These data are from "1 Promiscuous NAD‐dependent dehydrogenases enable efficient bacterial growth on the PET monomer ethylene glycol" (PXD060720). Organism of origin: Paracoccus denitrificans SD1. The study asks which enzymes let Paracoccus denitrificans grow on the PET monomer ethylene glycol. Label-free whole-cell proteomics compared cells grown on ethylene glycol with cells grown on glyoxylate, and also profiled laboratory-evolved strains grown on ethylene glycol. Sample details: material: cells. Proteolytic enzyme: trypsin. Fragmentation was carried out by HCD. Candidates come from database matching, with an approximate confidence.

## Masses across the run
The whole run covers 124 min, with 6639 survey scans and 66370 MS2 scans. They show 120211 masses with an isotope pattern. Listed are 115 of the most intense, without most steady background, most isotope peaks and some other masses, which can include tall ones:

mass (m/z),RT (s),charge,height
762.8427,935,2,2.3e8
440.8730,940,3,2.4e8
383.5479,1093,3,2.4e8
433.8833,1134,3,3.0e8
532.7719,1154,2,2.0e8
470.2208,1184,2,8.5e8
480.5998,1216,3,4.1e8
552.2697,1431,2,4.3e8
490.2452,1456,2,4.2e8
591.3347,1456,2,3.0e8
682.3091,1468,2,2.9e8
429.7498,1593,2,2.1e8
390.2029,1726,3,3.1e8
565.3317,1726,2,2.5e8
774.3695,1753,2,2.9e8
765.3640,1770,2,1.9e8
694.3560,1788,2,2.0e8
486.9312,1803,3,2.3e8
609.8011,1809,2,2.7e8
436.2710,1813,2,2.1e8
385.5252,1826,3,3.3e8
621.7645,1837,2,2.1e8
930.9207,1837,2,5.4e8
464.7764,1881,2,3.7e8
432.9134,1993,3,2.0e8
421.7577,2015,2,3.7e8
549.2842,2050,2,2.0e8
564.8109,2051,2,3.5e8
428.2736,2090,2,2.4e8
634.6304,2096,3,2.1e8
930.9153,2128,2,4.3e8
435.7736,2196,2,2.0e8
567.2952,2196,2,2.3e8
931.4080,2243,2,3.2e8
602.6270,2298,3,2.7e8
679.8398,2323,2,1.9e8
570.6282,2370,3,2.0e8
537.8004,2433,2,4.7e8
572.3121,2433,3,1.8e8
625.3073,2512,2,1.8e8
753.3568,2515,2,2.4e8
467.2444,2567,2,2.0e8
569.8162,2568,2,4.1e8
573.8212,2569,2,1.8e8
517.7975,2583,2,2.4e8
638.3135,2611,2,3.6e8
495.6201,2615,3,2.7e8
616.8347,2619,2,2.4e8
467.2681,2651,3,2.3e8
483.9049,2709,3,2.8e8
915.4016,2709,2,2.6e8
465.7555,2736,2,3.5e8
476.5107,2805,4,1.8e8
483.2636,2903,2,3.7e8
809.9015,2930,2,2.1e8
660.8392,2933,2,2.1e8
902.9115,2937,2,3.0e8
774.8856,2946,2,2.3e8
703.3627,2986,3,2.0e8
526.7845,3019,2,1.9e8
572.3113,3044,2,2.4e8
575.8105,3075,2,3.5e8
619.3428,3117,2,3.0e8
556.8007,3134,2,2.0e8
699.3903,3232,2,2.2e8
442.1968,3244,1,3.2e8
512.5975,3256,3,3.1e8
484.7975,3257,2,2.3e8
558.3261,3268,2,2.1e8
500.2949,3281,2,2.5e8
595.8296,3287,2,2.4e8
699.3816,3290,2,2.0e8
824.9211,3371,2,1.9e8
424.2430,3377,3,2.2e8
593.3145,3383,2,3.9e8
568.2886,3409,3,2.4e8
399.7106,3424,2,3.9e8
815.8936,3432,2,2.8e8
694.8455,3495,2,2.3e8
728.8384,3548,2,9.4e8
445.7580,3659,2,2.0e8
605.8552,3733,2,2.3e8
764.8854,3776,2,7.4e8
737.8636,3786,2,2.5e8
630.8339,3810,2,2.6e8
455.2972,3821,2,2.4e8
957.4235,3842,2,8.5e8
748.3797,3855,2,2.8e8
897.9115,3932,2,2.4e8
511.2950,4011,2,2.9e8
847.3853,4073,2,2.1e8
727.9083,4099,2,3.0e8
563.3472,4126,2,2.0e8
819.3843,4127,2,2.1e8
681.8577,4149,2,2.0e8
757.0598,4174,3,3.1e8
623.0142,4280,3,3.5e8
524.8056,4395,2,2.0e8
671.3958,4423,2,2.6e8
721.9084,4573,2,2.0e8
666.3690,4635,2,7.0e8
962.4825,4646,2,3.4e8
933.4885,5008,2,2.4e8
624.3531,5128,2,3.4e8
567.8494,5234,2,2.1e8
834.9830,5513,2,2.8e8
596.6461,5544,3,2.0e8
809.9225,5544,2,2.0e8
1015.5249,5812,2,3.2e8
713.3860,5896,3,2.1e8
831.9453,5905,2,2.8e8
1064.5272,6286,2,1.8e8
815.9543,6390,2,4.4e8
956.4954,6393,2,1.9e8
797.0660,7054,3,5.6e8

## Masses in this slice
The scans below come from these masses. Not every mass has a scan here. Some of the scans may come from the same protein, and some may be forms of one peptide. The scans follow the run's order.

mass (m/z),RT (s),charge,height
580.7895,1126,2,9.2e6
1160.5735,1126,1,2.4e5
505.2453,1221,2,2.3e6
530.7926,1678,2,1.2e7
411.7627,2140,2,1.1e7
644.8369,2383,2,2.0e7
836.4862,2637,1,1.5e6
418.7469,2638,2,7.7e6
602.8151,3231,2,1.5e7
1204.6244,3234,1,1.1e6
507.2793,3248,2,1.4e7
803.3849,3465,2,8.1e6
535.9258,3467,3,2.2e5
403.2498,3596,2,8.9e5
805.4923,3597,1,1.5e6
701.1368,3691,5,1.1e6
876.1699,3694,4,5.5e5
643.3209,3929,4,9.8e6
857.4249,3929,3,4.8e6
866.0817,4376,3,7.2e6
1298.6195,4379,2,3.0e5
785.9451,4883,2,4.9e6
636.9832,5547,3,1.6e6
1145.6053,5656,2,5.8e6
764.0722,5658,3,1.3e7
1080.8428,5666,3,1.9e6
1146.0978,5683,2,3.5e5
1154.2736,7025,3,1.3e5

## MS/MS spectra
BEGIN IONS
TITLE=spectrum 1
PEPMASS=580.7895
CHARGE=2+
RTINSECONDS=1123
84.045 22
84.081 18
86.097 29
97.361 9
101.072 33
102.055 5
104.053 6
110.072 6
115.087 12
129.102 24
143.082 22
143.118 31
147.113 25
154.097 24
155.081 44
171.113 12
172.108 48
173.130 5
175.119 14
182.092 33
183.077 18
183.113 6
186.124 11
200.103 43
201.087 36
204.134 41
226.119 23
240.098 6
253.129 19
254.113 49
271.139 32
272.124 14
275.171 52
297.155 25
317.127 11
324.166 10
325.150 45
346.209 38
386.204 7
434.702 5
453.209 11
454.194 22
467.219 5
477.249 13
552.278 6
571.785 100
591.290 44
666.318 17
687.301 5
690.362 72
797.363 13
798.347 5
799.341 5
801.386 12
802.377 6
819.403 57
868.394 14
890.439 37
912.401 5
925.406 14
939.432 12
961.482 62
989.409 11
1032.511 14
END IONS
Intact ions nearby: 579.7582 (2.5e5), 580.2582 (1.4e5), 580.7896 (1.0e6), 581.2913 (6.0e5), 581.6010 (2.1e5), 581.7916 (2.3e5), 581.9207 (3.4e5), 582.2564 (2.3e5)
Annotated peaks: 84.045 immonium E-H2O; 84.081 immonium K-NH3; 101.072 a1; 102.055 immonium E; 104.053 immonium M; 115.087 AA-CO internal; 129.102 y1-H2O; 143.082 AA internal; 147.113 y1; 172.108 a2; 182.092 b2-H2O; 183.077 b2-NH3; 186.124 y2-H2O; 200.103 b2; 201.087 AE internal; 204.134 y2; 253.129 b3-H2O; 254.113 b3-NH3; 271.139 b3; 272.124 AAE internal; 275.171 y3; 317.127 NMA internal; 324.166 b4-H2O; 325.150 b4-NH3; 346.209 y4; 453.209 b5-H2O; 454.194 b5-NH3; 477.249 y5; 552.278 b6-H2O; 571.785 precursor-H2O++; 591.290 y6; 666.318 b7-H2O; 690.362 y7; 797.363 b8-H2O; 798.347 b8-NH3; 801.386 y8-H2O; 802.377 y8-NH3; 819.403 y8; 868.394 b9-H2O; 890.439 y9; 939.432 b10-H2O; 961.482 y10; 1032.511 y11
Ranked matches:
1) QAAAEVNMAAGK - 0.99
Source protein: Fumarate hydratase class II (fumC, A1B3A9)

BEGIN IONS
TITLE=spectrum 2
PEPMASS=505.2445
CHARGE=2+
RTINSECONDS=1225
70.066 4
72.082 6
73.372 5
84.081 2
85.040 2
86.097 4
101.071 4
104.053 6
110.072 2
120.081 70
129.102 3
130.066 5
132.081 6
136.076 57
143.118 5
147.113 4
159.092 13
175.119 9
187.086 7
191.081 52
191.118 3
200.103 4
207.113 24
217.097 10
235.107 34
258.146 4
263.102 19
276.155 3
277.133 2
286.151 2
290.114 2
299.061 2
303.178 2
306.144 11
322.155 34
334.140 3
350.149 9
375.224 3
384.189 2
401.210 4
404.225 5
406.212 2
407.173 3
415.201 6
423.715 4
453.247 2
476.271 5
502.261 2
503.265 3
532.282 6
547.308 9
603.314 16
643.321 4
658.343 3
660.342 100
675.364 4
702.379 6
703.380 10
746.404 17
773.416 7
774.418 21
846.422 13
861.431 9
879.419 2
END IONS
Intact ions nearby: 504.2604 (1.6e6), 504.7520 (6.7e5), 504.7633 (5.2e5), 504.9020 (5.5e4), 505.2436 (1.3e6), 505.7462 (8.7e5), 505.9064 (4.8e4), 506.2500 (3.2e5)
Annotated peaks: 101.071 immonium Q; 136.076 immonium Y; 159.092 immonium W; 175.119 y1; 200.103 AQ internal; 286.151 y2-NH3; 303.178 y2; 322.155 a2; 350.149 b2; 404.225 y3; 407.173 b3; 415.201 y7-NH3++; 423.715 y7++; 532.282 y4; 643.321 y6-NH3; 660.342 y6; 846.422 y7
Ranked matches:
1) YWGAQTQR - 0.99
Source protein: Fumarate hydratase class II (fumC, A1B3A9)

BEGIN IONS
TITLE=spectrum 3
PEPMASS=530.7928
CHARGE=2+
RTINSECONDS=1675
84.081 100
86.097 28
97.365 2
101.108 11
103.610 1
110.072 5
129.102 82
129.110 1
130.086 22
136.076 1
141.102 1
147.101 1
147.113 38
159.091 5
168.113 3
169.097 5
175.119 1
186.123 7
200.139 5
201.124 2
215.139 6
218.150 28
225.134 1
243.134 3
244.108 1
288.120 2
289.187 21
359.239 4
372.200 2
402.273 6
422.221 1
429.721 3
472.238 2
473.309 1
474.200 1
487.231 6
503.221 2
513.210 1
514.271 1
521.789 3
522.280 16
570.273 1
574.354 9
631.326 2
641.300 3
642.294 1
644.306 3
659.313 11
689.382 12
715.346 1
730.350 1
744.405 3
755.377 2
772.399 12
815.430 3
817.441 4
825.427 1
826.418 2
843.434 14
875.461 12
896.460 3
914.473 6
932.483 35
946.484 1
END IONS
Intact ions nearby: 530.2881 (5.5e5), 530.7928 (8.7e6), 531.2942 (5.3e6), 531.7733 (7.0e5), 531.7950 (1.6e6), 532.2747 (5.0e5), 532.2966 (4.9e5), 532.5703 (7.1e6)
Annotated peaks: 84.081 immonium K-NH3; 86.097 immonium L/I; 101.108 a1; 129.102 y1-H2O; 130.086 y1-NH3; 147.113 y1; 159.091 immonium W; 168.113 b2-H2O; 169.097 b2-NH3; 186.123 b2; 200.139 y2-H2O; 201.124 y2-NH3; 218.150 y2; 244.108 GW internal; 288.120 DTA internal; 289.187 y3; 372.200 b3; 402.273 y4; 422.221 b8++; 429.721 y8-NH3++; 473.309 y5; 474.200 WDTA internal; 487.231 b4; 521.789 precursor-H2O++; 522.280 precursor-NH3++; 574.354 y6; 641.300 b6-H2O; 659.313 b6; 689.382 y7; 744.405 a7; 755.377 b7-NH3; 772.399 b7; 825.427 b8-H2O; 843.434 b8; 875.461 y8; 896.460 b9-H2O; 914.473 b9; 932.483 y9
Ranked matches:
1) KGWDTAIAAK - 0.99
Source protein: Fumarate hydratase class II (fumC, A1B3A9)

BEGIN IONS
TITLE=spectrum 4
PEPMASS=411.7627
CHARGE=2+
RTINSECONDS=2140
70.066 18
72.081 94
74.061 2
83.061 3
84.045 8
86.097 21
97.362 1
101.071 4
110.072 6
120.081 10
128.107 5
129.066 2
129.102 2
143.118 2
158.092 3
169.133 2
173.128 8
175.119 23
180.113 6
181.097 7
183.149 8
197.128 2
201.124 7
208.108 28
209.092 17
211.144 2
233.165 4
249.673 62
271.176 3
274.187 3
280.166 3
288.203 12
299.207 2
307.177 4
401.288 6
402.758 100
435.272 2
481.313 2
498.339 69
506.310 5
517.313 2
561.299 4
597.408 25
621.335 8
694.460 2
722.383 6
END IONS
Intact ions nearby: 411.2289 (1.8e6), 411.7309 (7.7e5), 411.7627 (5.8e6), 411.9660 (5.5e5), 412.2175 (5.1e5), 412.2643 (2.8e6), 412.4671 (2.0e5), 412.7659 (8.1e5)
Annotated peaks: 70.066 immonium P; 72.081 immonium V; 84.045 immonium Q-NH3; 86.097 immonium L/I; 101.071 a1; 158.092 y1-NH3; 169.133 PV-CO internal; 175.119 y1; 183.149 PI-CO internal; 197.128 PV internal; 208.108 b2-H2O; 209.092 b2-NH3; 211.144 PI internal; 249.673 y4++; 271.176 y2-NH3; 288.203 y2; 299.207 y5++; 307.177 b3-H2O; 401.288 y3; 402.758 precursor-H2O++; 481.313 y4-NH3; 498.339 y4; 517.313 b5-H2O; 597.408 y5; 694.460 y6
Ranked matches:
1) QPVPIIR - 0.99
Source protein: Fumarate hydratase class II (fumC, A1B3A9)
Likely interfering peptide: VTDAFLR [z=2] - 201.124 b2; 435.272 y3; 506.310 y4; 621.335 y5; 722.383 y6

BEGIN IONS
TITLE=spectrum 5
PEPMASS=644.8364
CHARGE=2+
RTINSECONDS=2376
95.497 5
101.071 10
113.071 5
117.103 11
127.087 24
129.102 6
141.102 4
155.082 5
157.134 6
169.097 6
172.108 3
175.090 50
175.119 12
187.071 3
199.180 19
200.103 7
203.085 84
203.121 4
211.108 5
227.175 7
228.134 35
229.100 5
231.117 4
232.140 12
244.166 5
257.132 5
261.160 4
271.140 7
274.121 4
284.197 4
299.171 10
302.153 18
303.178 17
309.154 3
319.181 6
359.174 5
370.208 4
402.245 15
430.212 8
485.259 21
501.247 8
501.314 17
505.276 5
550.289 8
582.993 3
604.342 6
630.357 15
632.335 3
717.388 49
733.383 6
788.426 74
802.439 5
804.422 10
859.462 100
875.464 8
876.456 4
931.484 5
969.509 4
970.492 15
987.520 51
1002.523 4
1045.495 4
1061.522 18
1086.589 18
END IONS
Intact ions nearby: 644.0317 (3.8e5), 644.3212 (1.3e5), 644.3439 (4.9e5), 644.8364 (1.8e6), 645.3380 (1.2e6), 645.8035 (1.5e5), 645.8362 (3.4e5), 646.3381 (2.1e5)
Annotated peaks: 101.071 immonium Q; 172.108 QA-CO internal; 175.090 a2; 175.119 y1; 200.103 QA internal; 203.085 b2; 203.121 MV-CO internal; 228.134 VQ internal; 231.117 MV internal; 232.140 y2; 271.140 QAA internal; 299.171 VQA internal; 302.153 b3; 303.178 y3; 359.174 MVQ internal; 370.208 VQAA internal; 402.245 y4; 430.212 b4; 485.259 y10-H2O++; 501.247 b5; 501.314 y5; 630.357 y6; 717.388 y7; 788.426 y8; 859.462 y9; 969.509 y10-H2O; 970.492 y10-NH3; 987.520 y10; 1086.589 y11
Ranked matches:
1) AMVQAASEVVAGR - 0.99
Source protein: Fumarate hydratase class II (fumC, A1B3A9)
Likely interfering peptide: LLGEAAEVSGSVR [z=2] - 227.175 b2; 284.197 b3; 505.276 y5; 604.342 y6; 733.383 y7; 804.422 y8; 875.464 y9; 1061.522 y11

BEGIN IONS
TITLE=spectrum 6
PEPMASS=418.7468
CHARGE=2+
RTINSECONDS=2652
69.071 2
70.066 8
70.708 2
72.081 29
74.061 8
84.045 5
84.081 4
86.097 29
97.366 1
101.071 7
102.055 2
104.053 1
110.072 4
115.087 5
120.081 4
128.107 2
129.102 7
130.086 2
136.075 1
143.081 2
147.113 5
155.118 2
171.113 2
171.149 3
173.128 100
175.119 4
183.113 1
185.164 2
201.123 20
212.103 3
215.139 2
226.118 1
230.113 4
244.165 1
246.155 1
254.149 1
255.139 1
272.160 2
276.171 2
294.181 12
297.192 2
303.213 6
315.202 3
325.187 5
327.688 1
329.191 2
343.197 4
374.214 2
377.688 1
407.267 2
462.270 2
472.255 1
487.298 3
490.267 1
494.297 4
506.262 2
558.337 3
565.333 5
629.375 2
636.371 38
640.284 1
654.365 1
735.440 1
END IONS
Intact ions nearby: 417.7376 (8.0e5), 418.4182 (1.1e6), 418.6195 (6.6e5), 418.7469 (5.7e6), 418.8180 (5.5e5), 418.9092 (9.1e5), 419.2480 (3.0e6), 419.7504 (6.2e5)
Annotated peaks: 72.081 immonium V; 74.061 a1; 84.081 immonium K-NH3; 86.097 immonium L/I; 115.087 AA-CO internal; 120.081 immonium F; 129.102 y1-H2O; 130.086 y1-NH3; 143.081 AA internal; 147.113 y1; 171.113 VA internal; 173.128 a2; 183.113 b2-H2O; 201.123 b2; 212.103 AAS-H2O internal; 230.113 AAS internal; 244.165 a3; 254.149 b3-H2O; 272.160 b3; 276.171 y2-H2O; 294.181 y2; 315.202 a4; 325.187 b4-H2O; 343.197 b4; 407.267 y3; 494.297 y4; 565.333 y5; 636.371 y6; 735.440 y7
Ranked matches:
1) TVAASLFK - 0.99
Source protein: Fumarate hydratase class II (fumC, A1B3A9)

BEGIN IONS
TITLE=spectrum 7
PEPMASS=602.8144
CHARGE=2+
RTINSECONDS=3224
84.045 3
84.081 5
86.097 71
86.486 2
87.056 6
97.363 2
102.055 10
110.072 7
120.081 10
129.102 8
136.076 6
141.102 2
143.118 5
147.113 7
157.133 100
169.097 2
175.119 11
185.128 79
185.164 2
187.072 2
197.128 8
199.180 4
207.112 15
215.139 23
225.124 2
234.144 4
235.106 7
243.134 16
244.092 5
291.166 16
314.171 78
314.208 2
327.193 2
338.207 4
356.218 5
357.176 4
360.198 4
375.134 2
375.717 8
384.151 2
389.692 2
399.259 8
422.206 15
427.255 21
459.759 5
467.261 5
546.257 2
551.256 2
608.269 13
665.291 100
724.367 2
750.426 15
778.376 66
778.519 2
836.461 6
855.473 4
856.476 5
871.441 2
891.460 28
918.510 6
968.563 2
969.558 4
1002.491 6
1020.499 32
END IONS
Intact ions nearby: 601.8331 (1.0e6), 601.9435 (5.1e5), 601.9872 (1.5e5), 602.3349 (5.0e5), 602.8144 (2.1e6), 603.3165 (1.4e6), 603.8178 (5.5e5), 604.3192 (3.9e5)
Annotated peaks: 84.045 immonium E-H2O; 84.081 immonium K-NH3; 86.097 immonium L/I; 102.055 immonium E; 129.102 y1-H2O; 147.113 y1; 157.133 a2; 185.128 b2; 187.072 GE internal; 215.139 IE-CO internal; 225.124 IE-H2O internal; 234.144 y2; 243.134 IE internal; 244.092 GGE internal; 291.166 y3; 314.171 b3; 338.207 IEI-H2O internal; 356.218 IEI internal; 357.176 LGGE internal; 375.134 GGEM internal; 389.692 y8++; 399.259 a4; 422.206 y4; 427.255 b4; 608.269 y6; 665.291 y7; 778.376 y8; 891.460 y9; 1002.491 y10-H2O; 1020.499 y10
Ranked matches:
1) AIEILGGEMGSK - 0.99
Source protein: Fumarate hydratase class II (fumC, A1B3A9)

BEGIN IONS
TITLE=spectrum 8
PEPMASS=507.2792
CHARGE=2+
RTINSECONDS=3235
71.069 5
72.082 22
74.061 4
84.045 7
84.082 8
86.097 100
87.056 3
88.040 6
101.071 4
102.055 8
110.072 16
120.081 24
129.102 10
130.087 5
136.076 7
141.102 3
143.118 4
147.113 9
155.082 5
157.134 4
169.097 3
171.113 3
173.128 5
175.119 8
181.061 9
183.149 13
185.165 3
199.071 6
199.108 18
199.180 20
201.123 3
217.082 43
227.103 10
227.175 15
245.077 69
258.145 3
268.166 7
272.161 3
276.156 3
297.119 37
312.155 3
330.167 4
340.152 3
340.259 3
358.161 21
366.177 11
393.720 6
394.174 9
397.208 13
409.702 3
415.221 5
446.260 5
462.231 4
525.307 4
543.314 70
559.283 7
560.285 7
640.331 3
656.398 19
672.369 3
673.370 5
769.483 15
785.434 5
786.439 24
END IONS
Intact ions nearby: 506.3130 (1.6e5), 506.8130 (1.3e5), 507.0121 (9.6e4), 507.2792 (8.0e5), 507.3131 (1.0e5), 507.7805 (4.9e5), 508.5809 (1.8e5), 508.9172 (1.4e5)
Annotated peaks: 84.045 immonium E-H2O; 84.082 immonium K-NH3; 86.097 immonium L/I; 88.040 a1; 102.055 immonium E; 129.102 y1-H2O; 130.087 y1-NH3; 143.118 GL-CO internal; 147.113 y1; 155.082 PG internal; 171.113 GL internal; 199.180 LL-CO internal; 217.082 a2; 227.175 LL internal; 245.077 b2; 258.145 y2-H2O; 268.166 LPG internal; 272.161 y5++; 276.156 y2; 330.167 a3; 340.152 b3-H2O; 358.161 b3; 397.208 PGLE internal; 446.260 y4; 525.307 y5-H2O; 543.314 y5; 656.398 y6; 769.483 y7
Ranked matches:
1) DELLPGLEK - 0.99
Source protein: Fumarate hydratase class II (fumC, A1B3A9)

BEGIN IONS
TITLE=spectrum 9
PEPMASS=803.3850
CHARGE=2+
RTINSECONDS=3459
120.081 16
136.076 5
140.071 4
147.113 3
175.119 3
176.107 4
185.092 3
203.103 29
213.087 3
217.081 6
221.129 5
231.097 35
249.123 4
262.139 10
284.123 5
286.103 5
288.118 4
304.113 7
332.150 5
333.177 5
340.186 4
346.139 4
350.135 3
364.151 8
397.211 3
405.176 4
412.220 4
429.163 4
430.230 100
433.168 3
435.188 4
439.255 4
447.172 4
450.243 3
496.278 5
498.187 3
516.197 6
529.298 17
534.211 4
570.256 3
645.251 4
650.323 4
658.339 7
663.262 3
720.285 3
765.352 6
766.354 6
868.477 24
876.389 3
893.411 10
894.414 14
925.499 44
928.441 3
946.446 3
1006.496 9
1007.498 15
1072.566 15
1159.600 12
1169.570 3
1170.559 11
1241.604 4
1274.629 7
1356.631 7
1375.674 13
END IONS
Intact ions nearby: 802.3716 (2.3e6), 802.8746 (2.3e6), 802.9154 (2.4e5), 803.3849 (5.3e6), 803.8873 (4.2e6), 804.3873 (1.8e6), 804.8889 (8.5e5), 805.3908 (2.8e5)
Annotated peaks: 120.081 immonium F; 147.113 y1; 203.103 a2; 213.087 b2-H2O; 217.081 TD internal; 231.097 b2; 262.139 y2; 284.123 PAD internal; 286.103 TDS-H2O internal; 304.113 TDS internal; 333.177 y3; 340.186 PLE internal; 350.135 DSF internal; 397.211 GPLE internal; 412.220 y4-H2O; 429.163 b4-H2O; 430.230 y4; 439.255 PLEV internal; 447.172 b4; 516.197 b5-H2O; 529.298 y5; 658.339 y6; 663.262 b6-H2O; 720.285 b7-H2O; 868.477 y8; 925.499 y9; 1072.566 y10; 1159.600 y11; 1274.629 y12; 1375.674 y13
Ranked matches:
1) TETDSFGPLEVPADK - 0.99
Source protein: Fumarate hydratase class II (fumC, A1B3A9)
Likely interfering peptide: FTDAYLQDAEFQR [z=2] - 175.119 y1; 249.123 b2; 364.151 b3; 435.188 b4; 450.243 y3; 650.323 y5; 765.352 y6; 893.411 y7; 1006.496 y8

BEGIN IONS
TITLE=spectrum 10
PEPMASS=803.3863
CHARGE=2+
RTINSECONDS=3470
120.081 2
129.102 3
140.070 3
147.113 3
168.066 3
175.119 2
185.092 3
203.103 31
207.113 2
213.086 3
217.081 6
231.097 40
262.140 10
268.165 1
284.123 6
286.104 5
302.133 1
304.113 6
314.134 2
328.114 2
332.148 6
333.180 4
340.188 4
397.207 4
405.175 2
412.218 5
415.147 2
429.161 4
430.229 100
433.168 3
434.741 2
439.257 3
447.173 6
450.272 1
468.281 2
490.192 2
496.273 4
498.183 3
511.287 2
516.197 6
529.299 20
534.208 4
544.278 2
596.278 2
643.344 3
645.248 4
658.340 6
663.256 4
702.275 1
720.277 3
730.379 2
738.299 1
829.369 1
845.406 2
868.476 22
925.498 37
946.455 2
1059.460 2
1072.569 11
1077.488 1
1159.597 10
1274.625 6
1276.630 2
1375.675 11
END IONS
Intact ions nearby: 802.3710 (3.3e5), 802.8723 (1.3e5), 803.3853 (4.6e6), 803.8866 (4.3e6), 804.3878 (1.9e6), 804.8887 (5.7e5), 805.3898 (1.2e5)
The same precursor as scan 9 and at about the same time. The peaks in common include that scan's y5, y6, y8, y9, y10, y11, y12 and y13.
Annotated peaks: 120.081 immonium F; 129.102 y1-H2O; 147.113 y1; 203.103 a2; 213.086 b2-H2O; 217.081 TD internal; 231.097 b2; 262.140 y2; 268.165 GPL internal; 284.123 PAD internal; 286.104 TDS-H2O internal; 304.113 TDS internal; 314.134 b3-H2O; 332.148 b3; 333.180 y3; 340.188 PLE internal; 397.207 GPLE internal; 412.218 y4-H2O; 429.161 b4-H2O; 430.229 y4; 434.741 y8++; 439.257 PLEV internal; 447.173 b4; 511.287 y5-H2O; 516.197 b5-H2O; 529.299 y5; 534.208 b5; 658.340 y6; 663.256 b6-H2O; 720.277 b7-H2O; 738.299 b7; 868.476 y8; 925.498 y9; 1059.460 b10-H2O; 1072.569 y10; 1159.597 y11; 1274.625 y12; 1375.675 y13
Ranked matches:
1) TETDSFGPLEVPADK - 0.99
Source protein: Fumarate hydratase class II (fumC, A1B3A9)

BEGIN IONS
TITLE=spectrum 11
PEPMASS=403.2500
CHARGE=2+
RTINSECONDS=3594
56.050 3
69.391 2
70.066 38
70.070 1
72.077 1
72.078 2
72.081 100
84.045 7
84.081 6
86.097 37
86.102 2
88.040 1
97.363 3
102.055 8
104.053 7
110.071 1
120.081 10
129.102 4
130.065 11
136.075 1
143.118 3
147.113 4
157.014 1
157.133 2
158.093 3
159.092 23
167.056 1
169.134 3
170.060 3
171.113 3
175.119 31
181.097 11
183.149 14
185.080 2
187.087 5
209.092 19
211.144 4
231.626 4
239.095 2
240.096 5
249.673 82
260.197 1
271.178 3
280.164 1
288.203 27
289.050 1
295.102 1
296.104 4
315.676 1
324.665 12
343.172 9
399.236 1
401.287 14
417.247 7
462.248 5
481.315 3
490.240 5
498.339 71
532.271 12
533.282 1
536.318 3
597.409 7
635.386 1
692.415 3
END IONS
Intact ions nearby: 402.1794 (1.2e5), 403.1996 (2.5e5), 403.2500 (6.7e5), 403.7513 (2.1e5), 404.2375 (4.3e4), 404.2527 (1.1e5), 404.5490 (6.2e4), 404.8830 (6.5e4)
Relative to scan 4, the neutral mass is about 17.03 Da lighter. Shared peaks include that scan's y1, y2, y3, y4, y4++ and y5.
Annotated peaks: 70.066 immonium P; 72.081 immonium V; 84.045 a1; 86.097 immonium L/I; 158.093 y1-NH3; 175.119 y1; 181.097 a2; 183.149 PI-CO internal; 209.092 b2; 211.144 PI internal; 249.673 y4++; 271.178 y2-NH3; 280.164 a3; 288.203 y2; 401.287 y3; 481.315 y4-NH3; 498.339 y4; 597.409 y5
Ranked matches:
1) (pyro)-QPVPIIR - 0.99
Source protein: Fumarate hydratase class II (fumC, A1B3A9)
Likely interfering peptide: ARDFWDELR [z=3] - 343.172 b3; 417.247 y3; 490.240 b4; 532.271 y4

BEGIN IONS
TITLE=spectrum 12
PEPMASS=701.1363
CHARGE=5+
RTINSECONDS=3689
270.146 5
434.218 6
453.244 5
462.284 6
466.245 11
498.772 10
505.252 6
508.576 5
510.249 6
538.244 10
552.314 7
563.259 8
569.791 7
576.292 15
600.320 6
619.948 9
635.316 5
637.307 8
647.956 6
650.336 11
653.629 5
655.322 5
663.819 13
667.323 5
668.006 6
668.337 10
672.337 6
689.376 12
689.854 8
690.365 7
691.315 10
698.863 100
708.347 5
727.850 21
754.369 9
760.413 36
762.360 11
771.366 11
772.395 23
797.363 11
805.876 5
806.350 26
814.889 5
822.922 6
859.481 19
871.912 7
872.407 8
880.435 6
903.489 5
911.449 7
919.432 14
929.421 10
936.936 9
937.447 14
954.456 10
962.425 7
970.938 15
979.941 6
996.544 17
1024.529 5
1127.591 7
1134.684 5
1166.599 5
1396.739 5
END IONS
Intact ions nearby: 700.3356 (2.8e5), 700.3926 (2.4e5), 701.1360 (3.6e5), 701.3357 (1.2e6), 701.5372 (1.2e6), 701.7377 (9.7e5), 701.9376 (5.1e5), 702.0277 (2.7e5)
Annotated peaks: 270.146 PTA internal; 462.284 b4; 466.245 y13+++; 498.772 y9++; 505.252 y4; 538.244 PTAMH internal; 563.259 PNDHV internal; 569.791 b10++; 576.292 y5; 619.948 b17+++; 635.316 b11++; 650.336 y12++; 653.629 b18+++; 663.819 b12++; 689.376 y6; 689.854 y13-H2O++; 698.863 y13++; 727.850 b13++; 760.413 y7; 762.360 b14-H2O++; 771.366 b14++; 772.395 y14++; 805.876 b15-H2O++; 814.889 b15++; 822.922 y15++; 859.481 y8; 871.912 b16++; 872.407 b16++ iso1; 880.435 y16++; 929.421 b17++; 937.447 y17++; 970.938 b18-H2O++; 979.941 b18++; 996.544 y9; 1024.529 b9; 1127.591 y10; 1396.739 y13
Ranked matches:
1) KPVHPNDHVNMGQSSNDTFPTAMHVAIAMQAR - 0.99
Source protein: Fumarate hydratase class II (fumC, A1B3A9)

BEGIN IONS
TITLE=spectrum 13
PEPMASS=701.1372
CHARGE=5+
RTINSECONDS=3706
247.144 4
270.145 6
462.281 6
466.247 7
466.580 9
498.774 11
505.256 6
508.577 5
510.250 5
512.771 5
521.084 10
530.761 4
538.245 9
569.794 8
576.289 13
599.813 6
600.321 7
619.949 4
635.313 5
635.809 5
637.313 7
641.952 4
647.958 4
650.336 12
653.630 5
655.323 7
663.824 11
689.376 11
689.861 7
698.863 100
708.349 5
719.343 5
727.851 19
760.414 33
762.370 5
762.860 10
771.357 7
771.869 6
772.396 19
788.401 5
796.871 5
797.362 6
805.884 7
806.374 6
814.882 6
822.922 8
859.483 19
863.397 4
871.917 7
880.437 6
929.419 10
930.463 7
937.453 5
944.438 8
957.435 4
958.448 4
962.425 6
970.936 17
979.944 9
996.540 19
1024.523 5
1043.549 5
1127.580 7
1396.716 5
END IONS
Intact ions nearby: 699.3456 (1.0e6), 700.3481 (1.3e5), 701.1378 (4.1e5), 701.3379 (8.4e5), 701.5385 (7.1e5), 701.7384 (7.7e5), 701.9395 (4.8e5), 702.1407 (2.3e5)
Same precursor as scan 12 and at about the same time. Recurring here: that scan's y12++, y13, y13++, y13+++, y14++, y15++, y16++ and y17++.
Annotated peaks: 270.145 PTA internal; 462.281 b4; 466.247 y13+++; 466.580 y13+++ iso1; 498.774 y9++; 505.256 y4; 512.771 b9++; 538.245 PTAMH internal; 569.794 b10++; 576.289 y5; 599.813 y11++; 619.949 b17+++; 635.313 b11++; 635.809 b11++ iso1; 637.313 PTAMHV internal; 650.336 y12++; 653.630 b18+++; 663.824 b12++; 689.376 y6; 689.861 y13-H2O++; 698.863 y13++; 719.343 b13-NH3++; 727.851 b13++; 760.414 y7; 762.370 b14-H2O++; 762.860 b14-NH3++; 772.396 y14++; 788.401 b7; 805.884 b15-H2O++; 806.374 b15-NH3++; 814.882 b15++; 822.922 y15++; 859.483 y8; 863.397 b16-NH3++; 880.437 y16++; 929.419 b17++; 937.453 y17++; 970.936 b18-H2O++; 979.944 b18++; 996.540 y9; 1024.523 b9; 1127.580 y10; 1396.716 y13
Ranked matches:
1) KPVHPNDHVNMGQSSNDTFPTAMHVAIAMQAR - 0.99
Source protein: Fumarate hydratase class II (fumC, A1B3A9)

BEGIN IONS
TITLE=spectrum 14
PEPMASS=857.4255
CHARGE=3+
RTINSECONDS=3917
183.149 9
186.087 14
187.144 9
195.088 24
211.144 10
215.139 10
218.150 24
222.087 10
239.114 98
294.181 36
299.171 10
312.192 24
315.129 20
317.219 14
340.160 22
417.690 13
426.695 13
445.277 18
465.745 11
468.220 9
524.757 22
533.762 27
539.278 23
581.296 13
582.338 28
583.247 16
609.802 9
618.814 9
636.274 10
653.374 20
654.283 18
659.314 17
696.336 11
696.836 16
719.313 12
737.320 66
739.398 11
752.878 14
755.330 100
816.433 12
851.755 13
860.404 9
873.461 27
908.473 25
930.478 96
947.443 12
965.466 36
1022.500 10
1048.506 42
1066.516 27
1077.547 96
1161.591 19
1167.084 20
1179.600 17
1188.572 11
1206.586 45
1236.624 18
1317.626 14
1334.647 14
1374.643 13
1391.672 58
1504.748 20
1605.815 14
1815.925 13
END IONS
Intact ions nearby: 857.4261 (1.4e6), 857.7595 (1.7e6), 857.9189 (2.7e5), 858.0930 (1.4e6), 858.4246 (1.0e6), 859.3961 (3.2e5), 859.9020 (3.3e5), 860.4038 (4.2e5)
Annotated peaks: 183.149 PL-CO internal; 186.087 GQ internal; 187.144 LT-CO internal; 211.144 PL internal; 215.139 LT internal; 218.150 y2; 239.114 b2; 294.181 TPL-H2O internal; 299.171 LGQ internal; 312.192 TPL internal; 315.129 QDA internal; 317.219 y3; 340.160 b3; 417.690 b8-H2O++; 426.695 b8++; 445.277 y4; 465.745 y9++; 468.220 b4; 524.757 b10-H2O++; 533.762 b10++; 539.278 y10++; 581.296 b11-H2O++; 582.338 y5; 583.247 b5; 609.802 b12-H2O++; 618.814 b12++; 636.274 b6-H2O; 653.374 y6; 654.283 b6; 659.314 y12-NH3++; 696.336 y13++; 696.836 y13++ iso1; 737.320 b7-H2O; 752.878 y14++; 755.330 b7; 816.433 y7; 851.755 precursor-NH3+++; 873.461 y8; 908.473 y17++; 930.478 y9; 965.466 b9; 1048.506 b10-H2O; 1066.516 b10; 1077.547 y10; 1161.591 b11-H2O; 1179.600 b11; 1188.572 y11-H2O; 1206.586 y11; 1236.624 b12; 1317.626 y12-NH3; 1334.647 y12; 1374.643 y13-NH3; 1391.672 y13; 1504.748 y14; 1605.815 y15; 1815.925 y17
Ranked matches:
1) THTQDATPLTLGQEFGGYAHQVAK - 0.99
Source protein: Fumarate hydratase class II (fumC, A1B3A9)

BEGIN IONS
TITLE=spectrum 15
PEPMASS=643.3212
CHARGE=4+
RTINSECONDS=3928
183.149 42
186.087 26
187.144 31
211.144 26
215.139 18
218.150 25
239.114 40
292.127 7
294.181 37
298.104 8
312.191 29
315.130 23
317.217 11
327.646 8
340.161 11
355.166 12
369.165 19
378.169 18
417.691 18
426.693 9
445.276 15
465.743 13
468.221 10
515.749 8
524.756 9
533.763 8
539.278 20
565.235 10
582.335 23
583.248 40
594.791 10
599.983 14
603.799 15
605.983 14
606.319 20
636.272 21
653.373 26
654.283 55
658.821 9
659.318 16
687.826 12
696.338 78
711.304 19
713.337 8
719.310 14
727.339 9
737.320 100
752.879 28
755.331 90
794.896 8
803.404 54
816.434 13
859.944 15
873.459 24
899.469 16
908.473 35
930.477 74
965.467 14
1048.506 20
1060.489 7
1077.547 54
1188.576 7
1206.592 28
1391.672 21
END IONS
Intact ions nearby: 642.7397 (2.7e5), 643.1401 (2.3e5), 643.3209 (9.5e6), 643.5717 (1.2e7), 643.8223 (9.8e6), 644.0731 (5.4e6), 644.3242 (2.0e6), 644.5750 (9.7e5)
The same neutral mass as scan 14, in a different charge state and at about the same time. The peaks in common include scan 14's y9++, y10, y10++, y11, y13, y13++, y14++ and y17++.
Annotated peaks: 183.149 PL-CO internal; 186.087 GQ internal; 187.144 LT-CO internal; 211.144 PL internal; 215.139 LT internal; 218.150 y2; 239.114 b2; 292.127 b5++; 294.181 TPL-H2O internal; 312.191 TPL internal; 315.130 QDA internal; 317.217 y3; 327.646 b6++; 340.161 b3; 369.165 b7-H2O++; 378.169 b7++; 417.691 b8-H2O++; 426.693 b8++; 445.276 y4; 465.743 y9++; 468.221 b4; 524.756 b10-H2O++; 533.763 b10++; 539.278 y10++; 565.235 b5-H2O; 582.335 y5; 583.248 b5; 594.791 y11-H2O++; 603.799 y11++; 605.983 y17+++; 606.319 y17+++ iso1; 636.272 b6-H2O; 653.373 y6; 654.283 b6; 658.821 y12-H2O++; 659.318 y12-NH3++; 687.826 y13-NH3++; 696.338 y13++; 727.339 a7; 737.320 b7-H2O; 752.879 y14++; 755.331 b7; 794.896 y15-NH3++; 803.404 y15++; 816.434 y7; 859.944 y16++; 873.459 y8; 899.469 y17-H2O++; 908.473 y17++; 930.477 y9; 965.467 b9; 1048.506 b10-H2O; 1077.547 y10; 1188.576 y11-H2O; 1206.592 y11; 1391.672 y13
Ranked matches:
1) THTQDATPLTLGQEFGGYAHQVAK - 0.99
Source protein: Fumarate hydratase class II (fumC, A1B3A9)

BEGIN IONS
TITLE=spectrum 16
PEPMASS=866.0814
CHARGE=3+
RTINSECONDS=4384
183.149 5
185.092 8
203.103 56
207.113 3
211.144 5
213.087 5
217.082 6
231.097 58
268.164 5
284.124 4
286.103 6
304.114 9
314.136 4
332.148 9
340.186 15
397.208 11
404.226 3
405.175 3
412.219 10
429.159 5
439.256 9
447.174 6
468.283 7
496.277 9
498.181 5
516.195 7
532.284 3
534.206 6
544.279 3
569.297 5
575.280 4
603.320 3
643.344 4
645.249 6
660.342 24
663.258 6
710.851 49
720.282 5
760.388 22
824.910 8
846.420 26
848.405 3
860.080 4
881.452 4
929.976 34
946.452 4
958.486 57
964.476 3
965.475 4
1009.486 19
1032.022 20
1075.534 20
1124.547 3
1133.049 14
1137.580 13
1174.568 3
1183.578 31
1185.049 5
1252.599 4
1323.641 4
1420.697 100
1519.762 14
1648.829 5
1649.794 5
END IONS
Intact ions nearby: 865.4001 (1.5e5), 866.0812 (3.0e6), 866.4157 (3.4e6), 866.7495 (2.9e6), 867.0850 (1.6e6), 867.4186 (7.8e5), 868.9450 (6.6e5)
Relative to scan 10, the neutral mass is about 990.46 Da heavier. Shared peaks include scan 10's b2, b3, b4 and b5. Moved by the same mass: scan 10's y1 to 1137.580 (y9 here), y2 to 1252.599 (y10 here), y3 to 1323.641 (y11 here), y4 to 1420.697 (y12 here), y5 to 1519.762 (y13 here).
Annotated peaks: 183.149 PL-CO internal; 203.103 a2; 211.144 PL internal; 213.087 b2-H2O; 217.082 TD internal; 231.097 b2; 268.164 GPL internal; 284.124 PAD internal; 286.103 TDS-H2O internal; 304.114 TDS internal; 314.136 b3-H2O; 332.148 b3; 340.186 PLE internal; 397.208 GPLE internal; 404.226 y3; 412.219 PADK internal; 429.159 b4-H2O; 439.256 PLEV internal; 447.174 b4; 516.195 b5-H2O; 532.284 y4; 534.206 b5; 569.297 y9++; 575.280 PADKY internal; 603.320 y5; 660.342 y6; 663.258 b6-H2O; 710.851 y12++; 720.282 b7-H2O; 760.388 y13++; 824.910 y14++; 846.420 y7; 860.080 precursor-H2O+++; 881.452 y15++; 929.976 y16++; 958.486 y17++; 1009.486 y8; 1032.022 y18++; 1075.534 y19++; 1124.547 y20-NH3++; 1133.049 y20++; 1137.580 y9; 1174.568 y21-H2O++; 1183.578 y21++; 1252.599 y10; 1323.641 y11; 1420.697 y12; 1519.762 y13
Ranked matches:
1) TETDSFGPLEVPADKYWGAQTQR - 0.99
Source protein: Fumarate hydratase class II (fumC, A1B3A9)

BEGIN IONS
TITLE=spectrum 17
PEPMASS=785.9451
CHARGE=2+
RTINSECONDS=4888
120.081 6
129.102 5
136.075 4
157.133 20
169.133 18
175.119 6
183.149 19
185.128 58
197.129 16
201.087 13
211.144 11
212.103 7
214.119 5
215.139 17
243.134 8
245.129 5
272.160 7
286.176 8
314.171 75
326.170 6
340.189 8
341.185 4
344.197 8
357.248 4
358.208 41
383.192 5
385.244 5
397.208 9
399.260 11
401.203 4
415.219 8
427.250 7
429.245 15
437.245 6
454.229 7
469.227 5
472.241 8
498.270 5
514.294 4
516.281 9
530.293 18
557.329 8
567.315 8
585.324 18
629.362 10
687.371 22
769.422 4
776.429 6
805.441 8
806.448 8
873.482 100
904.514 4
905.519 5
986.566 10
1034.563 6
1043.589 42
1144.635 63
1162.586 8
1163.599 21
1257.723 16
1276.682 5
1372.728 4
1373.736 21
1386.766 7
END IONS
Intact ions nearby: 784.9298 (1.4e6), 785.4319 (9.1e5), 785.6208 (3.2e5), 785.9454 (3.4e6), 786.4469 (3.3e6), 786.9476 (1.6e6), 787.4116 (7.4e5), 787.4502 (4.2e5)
Annotated peaks: 120.081 immonium F; 129.102 y1-H2O; 157.133 a2; 183.149 LP-CO internal; 185.128 b2; 197.129 IT-H2O internal; 201.087 AE internal; 211.144 LP internal; 212.103 PN internal; 215.139 IT internal; 243.134 EI internal; 245.129 PF internal; 272.160 ITG internal; 286.176 a3; 314.171 b3; 341.185 y3-NH3; 344.197 PFV internal; 358.208 y3; 385.244 ITGL internal; 401.203 EITG internal; 415.219 AEIT internal; 429.245 y4; 437.245 y8++; 516.281 PFVTA internal; 530.293 y5; 557.329 a6; 567.315 b6-H2O; 585.324 b6; 629.362 y6; 776.429 y7; 873.482 y8; 986.566 y9; 1043.589 y10; 1144.635 y11; 1257.723 y12; 1386.766 y13
Ranked matches:
1) IAEITGLPFVTAPNK - 0.99
Source protein: Fumarate hydratase class II (fumC, A1B3A9)

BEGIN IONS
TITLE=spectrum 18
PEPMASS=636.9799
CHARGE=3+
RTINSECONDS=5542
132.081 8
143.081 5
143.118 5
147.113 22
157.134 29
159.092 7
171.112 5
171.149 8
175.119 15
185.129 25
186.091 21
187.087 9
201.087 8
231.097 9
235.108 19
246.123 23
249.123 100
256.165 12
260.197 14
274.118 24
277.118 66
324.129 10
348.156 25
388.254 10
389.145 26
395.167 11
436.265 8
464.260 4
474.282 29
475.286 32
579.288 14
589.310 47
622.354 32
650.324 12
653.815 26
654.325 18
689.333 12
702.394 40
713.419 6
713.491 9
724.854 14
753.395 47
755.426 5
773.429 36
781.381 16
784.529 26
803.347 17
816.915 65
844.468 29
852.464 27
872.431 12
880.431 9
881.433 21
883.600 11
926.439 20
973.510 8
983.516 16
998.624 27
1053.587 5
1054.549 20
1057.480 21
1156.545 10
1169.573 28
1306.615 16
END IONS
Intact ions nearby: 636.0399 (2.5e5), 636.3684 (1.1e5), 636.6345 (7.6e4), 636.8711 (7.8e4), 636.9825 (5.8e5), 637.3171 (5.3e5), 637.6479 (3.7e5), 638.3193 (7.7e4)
Annotated peaks: 143.081 AA internal; 147.113 y1; 157.134 AL-CO internal; 185.129 AL internal; 201.087 EA internal; 235.108 FS internal; 249.123 a2; 256.165 ALA internal; 260.197 y2; 277.118 b2; 324.129 AHD internal; 348.156 b3; 388.254 y4; 395.167 AAHD internal; 475.286 y5; 622.354 y6; 653.815 y12++; 689.333 y13++; 724.854 y14++; 753.395 y7; 816.915 y16++; 852.464 y8; 872.431 y17-H2O++; 881.433 y17++; 926.439 b9; 983.516 y9; 1054.549 y10; 1057.480 b10; 1156.545 b11; 1169.573 y11; 1306.615 y12
Ranked matches:
1) FEALAAHDAMVMFSGALK - 0.99
Source protein: Fumarate hydratase class II (fumC, A1B3A9)
Likely interfering peptide: SWDVAAGILLVK [z=2] - 274.118 b2; 389.145 b3; 713.491 y7; 784.529 y8; 883.600 y9; 998.624 y10

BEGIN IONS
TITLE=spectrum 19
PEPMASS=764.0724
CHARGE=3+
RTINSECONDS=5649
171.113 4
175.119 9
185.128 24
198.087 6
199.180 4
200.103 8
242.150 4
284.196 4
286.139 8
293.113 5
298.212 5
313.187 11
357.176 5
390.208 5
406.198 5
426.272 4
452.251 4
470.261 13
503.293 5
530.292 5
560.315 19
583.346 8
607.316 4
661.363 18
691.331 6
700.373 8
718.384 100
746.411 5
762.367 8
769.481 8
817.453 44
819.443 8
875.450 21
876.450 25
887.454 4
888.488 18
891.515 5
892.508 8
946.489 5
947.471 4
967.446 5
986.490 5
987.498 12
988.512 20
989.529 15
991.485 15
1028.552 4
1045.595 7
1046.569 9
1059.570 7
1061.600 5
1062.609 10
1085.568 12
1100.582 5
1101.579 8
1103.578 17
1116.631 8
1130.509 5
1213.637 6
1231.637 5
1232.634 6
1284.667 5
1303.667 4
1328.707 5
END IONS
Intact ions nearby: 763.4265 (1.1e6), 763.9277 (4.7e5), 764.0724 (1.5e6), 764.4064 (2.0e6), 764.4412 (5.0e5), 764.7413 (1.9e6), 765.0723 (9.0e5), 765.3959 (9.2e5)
Annotated peaks: 175.119 y1; 185.128 b2; 200.103 AQ internal; 242.150 ALG internal; 286.139 LGD internal; 293.113 YE internal; 298.212 b3; 313.187 LAQ internal; 357.176 ALGD internal; 390.208 y3; 406.198 IYE internal; 452.251 b5-H2O; 470.261 b5; 503.293 y4; 560.315 y5; 583.346 b6; 607.316 y13-H2O++; 661.363 y6; 700.373 y7-H2O; 718.384 y7; 746.411 b7; 817.453 y8; 875.450 b8; 888.488 y9; 989.529 y10; 1028.552 y11-H2O; 1059.570 b10; 1085.568 y12-H2O; 1103.578 y12; 1213.637 y13-H2O; 1231.637 y13; 1232.634 y13 iso1
Ranked matches:
1) LALGDIYELAQGGTAVGTGLNTR - 0.99
Source protein: Fumarate hydratase class II (fumC, A1B3A9)
Likely interfering peptide: LGIQAFEPILIEGK [z=2] - 171.113 b2; 284.196 b3; 769.481 y7; 1045.595 y9; 1116.631 y10

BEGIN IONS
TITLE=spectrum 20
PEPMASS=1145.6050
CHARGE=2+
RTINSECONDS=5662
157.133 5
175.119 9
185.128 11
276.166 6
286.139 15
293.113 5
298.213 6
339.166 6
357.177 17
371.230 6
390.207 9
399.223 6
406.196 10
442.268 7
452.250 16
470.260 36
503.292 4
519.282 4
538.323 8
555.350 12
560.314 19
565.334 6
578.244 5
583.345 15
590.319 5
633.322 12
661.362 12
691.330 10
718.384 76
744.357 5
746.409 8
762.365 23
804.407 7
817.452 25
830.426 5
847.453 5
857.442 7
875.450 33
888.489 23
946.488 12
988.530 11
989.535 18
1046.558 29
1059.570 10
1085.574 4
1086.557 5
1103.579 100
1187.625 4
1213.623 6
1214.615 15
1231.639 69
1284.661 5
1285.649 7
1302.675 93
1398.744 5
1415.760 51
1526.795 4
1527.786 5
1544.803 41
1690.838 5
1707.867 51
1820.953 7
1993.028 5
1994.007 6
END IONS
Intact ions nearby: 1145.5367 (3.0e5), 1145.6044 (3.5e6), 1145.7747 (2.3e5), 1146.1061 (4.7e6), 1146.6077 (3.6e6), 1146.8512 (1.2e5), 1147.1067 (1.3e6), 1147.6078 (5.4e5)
Same neutral mass as scan 19, in a different charge state and at about the same time. Shared peaks include scan 19's y5, y6, y7, y8, y9, y10, y12 and y13.
Annotated peaks: 157.133 a2; 175.119 y1; 185.128 b2; 276.166 y2; 286.139 LGD internal; 293.113 YE internal; 298.213 b3; 357.177 ALGD internal; 390.207 y3; 399.223 LGDI internal; 406.196 IYE internal; 442.268 a5; 452.250 b5-H2O; 470.260 b5; 503.292 y4; 519.282 IYEL internal; 555.350 a6; 560.314 y5; 565.334 b6-H2O; 583.345 b6; 661.362 y6; 718.384 y7; 746.409 b7; 817.452 y8; 847.453 a8; 857.442 b8-H2O; 875.450 b8; 888.489 y9; 988.530 b9; 989.535 y10; 1046.558 y11; 1059.570 b10; 1085.574 y12-H2O; 1086.557 y12-NH3; 1103.579 y12; 1187.625 b11; 1213.623 y13-H2O; 1214.615 y13-NH3; 1231.639 y13; 1285.649 y14-NH3; 1302.675 y14; 1398.744 y15-NH3; 1415.760 y15; 1526.795 y16-H2O; 1527.786 y16-NH3; 1544.803 y16; 1690.838 y17-NH3; 1707.867 y17; 1820.953 y18
Ranked matches:
1) LALGDIYELAQGGTAVGTGLNTR - 0.99
Source protein: Fumarate hydratase class II (fumC, A1B3A9)

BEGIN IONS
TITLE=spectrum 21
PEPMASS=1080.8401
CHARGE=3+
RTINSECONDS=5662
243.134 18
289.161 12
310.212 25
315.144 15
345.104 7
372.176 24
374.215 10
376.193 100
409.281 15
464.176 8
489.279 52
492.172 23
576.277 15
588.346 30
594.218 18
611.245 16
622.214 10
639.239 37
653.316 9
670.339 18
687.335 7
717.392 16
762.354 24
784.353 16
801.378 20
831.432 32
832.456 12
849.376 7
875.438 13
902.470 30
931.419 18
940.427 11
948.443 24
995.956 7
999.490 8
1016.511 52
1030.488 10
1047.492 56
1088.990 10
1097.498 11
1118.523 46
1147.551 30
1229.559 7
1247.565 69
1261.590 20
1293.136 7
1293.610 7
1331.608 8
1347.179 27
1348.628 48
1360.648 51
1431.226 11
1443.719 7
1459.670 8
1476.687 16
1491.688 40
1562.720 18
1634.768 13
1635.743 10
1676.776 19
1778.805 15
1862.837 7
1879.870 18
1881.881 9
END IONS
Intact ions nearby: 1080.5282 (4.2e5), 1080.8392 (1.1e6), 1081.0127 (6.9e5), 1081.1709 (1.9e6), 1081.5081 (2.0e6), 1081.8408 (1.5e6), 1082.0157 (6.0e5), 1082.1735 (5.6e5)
Annotated peaks: 289.161 y2; 310.212 PLV internal; 315.144 WQ internal; 345.104 DDN internal; 376.193 y3; 409.281 PLVV internal; 464.176 a4; 489.279 y4; 492.172 b4; 588.346 y5; 611.245 a5; 622.214 b5-NH3; 639.239 b5; 717.392 y6; 831.432 y7; 849.376 b7; 902.470 y8; 931.419 b8-NH3; 940.427 y18++; 948.443 b8; 995.956 y19-NH3++; 999.490 y9-NH3; 1016.511 y9; 1030.488 b9-NH3; 1088.990 y20-NH3++; 1097.498 y20++; 1147.551 y10; 1261.590 y11; 1293.136 y24-NH3++; 1331.608 y12-NH3; 1348.628 y12; 1459.670 y13-NH3; 1476.687 y13; 1634.768 y15; 1778.805 y17; 1862.837 y18-NH3; 1879.870 y18
Ranked matches:
1) FDDNFPLVVWQTGSGTQSNMNANEVISNR - 0.99
Source protein: Fumarate hydratase class II (fumC, A1B3A9)

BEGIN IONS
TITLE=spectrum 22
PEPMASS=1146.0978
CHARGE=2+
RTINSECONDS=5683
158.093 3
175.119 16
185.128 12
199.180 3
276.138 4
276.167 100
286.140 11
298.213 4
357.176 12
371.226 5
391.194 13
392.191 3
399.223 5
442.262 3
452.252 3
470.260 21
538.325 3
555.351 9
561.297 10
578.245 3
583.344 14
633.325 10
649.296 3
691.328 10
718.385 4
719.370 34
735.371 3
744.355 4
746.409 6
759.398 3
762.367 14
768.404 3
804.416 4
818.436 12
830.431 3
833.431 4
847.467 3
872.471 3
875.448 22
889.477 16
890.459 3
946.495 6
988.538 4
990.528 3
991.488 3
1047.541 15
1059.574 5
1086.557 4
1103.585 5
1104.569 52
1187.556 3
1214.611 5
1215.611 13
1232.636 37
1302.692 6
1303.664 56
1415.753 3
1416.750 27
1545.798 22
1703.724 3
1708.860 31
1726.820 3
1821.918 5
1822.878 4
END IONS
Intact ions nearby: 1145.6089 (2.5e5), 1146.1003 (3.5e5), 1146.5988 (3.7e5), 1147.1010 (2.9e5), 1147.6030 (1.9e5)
Against scan 20, this peptide measures about 0.99 Da heavier. Recurring here: scan 20's b5, b6, b7, b8, b9, b10, y1 and y2. Moved by the same mass: that scan's y3 to 391.194, y5 to 561.297, y7 to 719.370, y8 to 818.436, y9 to 889.477.
Annotated peaks: 158.093 y1-NH3; 175.119 y1; 185.128 b2; 276.167 y2; 286.140 LGD internal; 298.213 b3; 357.176 ALGD internal; 391.194 y3; 399.223 LGDI internal; 452.252 b5-H2O; 470.260 b5; 555.351 a6; 561.297 y5; 583.344 b6; 719.370 y7; 746.409 b7; 818.436 y8; 875.448 b8; 889.477 y9; 988.538 b9; 990.528 y10; 1047.541 y11; 1059.574 b10; 1086.557 y12-H2O; 1104.569 y12; 1214.611 y13-H2O; 1215.611 y13-NH3; 1232.636 y13; 1303.664 y14; 1416.750 y15; 1545.798 y16; 1708.860 y17; 1821.918 y18
Ranked matches:
1) LALGDIYELAQGGTAVGTGLN(deam)TR - 0.99
Source protein: Fumarate hydratase class II (fumC, A1B3A9)

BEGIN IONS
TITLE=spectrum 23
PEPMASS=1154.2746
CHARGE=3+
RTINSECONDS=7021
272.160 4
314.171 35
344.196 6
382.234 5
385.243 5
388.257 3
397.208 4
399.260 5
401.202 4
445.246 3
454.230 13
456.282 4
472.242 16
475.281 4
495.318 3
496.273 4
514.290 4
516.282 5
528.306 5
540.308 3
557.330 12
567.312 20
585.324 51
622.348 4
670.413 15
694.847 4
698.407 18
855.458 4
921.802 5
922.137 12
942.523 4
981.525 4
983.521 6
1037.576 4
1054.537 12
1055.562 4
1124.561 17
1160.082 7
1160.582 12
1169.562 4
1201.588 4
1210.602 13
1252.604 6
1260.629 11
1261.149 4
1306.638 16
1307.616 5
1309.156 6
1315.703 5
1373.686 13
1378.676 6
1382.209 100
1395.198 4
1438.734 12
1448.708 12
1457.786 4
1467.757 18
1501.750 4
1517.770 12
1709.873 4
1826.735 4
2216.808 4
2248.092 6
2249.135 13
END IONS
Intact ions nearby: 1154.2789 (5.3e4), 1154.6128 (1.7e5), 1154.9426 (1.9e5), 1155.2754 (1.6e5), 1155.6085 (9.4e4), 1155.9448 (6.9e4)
Against scan 18, the neutral mass is about 1551.88 Da heavier. Recurring here: scan 18's y4, y5, y6, y9, y10, y11 and y12.
Annotated peaks: 272.160 ITG internal; 314.171 b3; 344.196 PFV internal; 385.243 ITGL internal; 388.257 y4; 401.202 EITG internal; 445.246 PFVT internal; 475.281 y5; 516.282 PFVTA internal; 528.306 b5; 557.330 a6; 567.312 b6-H2O; 585.324 b6; 622.348 y6; 670.413 a7; 698.407 b7; 942.523 b9; 983.521 y9; 1054.537 y10; 1124.561 y21++; 1160.082 y22++; 1160.582 y22++ iso1; 1169.562 y11; 1201.588 y23-H2O++; 1210.602 y23++; 1306.638 y12; 1373.686 y26-NH3++; 1382.209 y26++; 1438.734 y27++; 1448.708 y14; 1517.770 y29++; 2248.092 y21
Ranked matches:
1) IAEITGLPFVTAPNKFEALAAHDAMVMFSGALK - 0.99
Source protein: Fumarate hydratase class II (fumC, A1B3A9)

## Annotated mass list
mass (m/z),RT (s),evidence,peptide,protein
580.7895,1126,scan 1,QAAAEVNMAAGK,fumC
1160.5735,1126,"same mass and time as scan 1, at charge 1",QAAAEVNMAAGK,fumC
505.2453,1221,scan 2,YWGAQTQR,fumC
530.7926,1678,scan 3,KGWDTAIAAK,fumC
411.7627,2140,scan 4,QPVPIIR,fumC
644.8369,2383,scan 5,AMVQAASEVVAGR,fumC
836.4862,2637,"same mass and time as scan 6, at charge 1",TVAASLFK,fumC
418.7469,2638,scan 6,TVAASLFK,fumC
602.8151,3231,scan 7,AIEILGGEMGSK,fumC
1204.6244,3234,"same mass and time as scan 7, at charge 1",AIEILGGEMGSK,fumC
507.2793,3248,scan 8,DELLPGLEK,fumC
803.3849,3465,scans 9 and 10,TETDSFGPLEVPADK,fumC
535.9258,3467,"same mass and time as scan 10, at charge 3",TETDSFGPLEVPADK,fumC
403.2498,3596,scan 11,(pyro)-QPVPIIR,fumC
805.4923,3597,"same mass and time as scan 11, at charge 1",(pyro)-QPVPIIR,fumC
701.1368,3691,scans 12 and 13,KPVHPNDHVNMGQSSNDTFPTAMHVAIAMQAR,fumC
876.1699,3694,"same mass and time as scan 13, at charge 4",KPVHPNDHVNMGQSSNDTFPTAMHVAIAMQAR,fumC
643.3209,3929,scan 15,THTQDATPLTLGQEFGGYAHQVAK,fumC
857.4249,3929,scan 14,THTQDATPLTLGQEFGGYAHQVAK,fumC
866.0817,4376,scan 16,TETDSFGPLEVPADKYWGAQTQR,fumC
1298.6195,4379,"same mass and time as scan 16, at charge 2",TETDSFGPLEVPADKYWGAQTQR,fumC
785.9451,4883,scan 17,IAEITGLPFVTAPNK,fumC
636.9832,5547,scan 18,FEALAAHDAMVMFSGALK,fumC
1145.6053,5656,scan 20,LALGDIYELAQGGTAVGTGLNTR,fumC
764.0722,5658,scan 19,LALGDIYELAQGGTAVGTGLNTR,fumC
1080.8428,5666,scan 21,FDDNFPLVVWQTGSGTQSNMNANEVISNR,fumC
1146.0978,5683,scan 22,LALGDIYELAQGGTAVGTGLN(deam)TR,fumC
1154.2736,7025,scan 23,IAEITGLPFVTAPNKFEALAAHDAMVMFSGALK,fumC

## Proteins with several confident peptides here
- Scans 1, 2, 3, 4, 5, 6, 7, 8, 9, 10, 11, 12, 13, 14, 15, 16, 17, 18, 19, 20, 21, 22 and 23: 17 peptides of Fumarate hydratase class II (fumC, A1B3A9). These scans cover residues 7-29, 41-47, 54-65, 73-167, 188-211 and 218-291 of its 465 residues.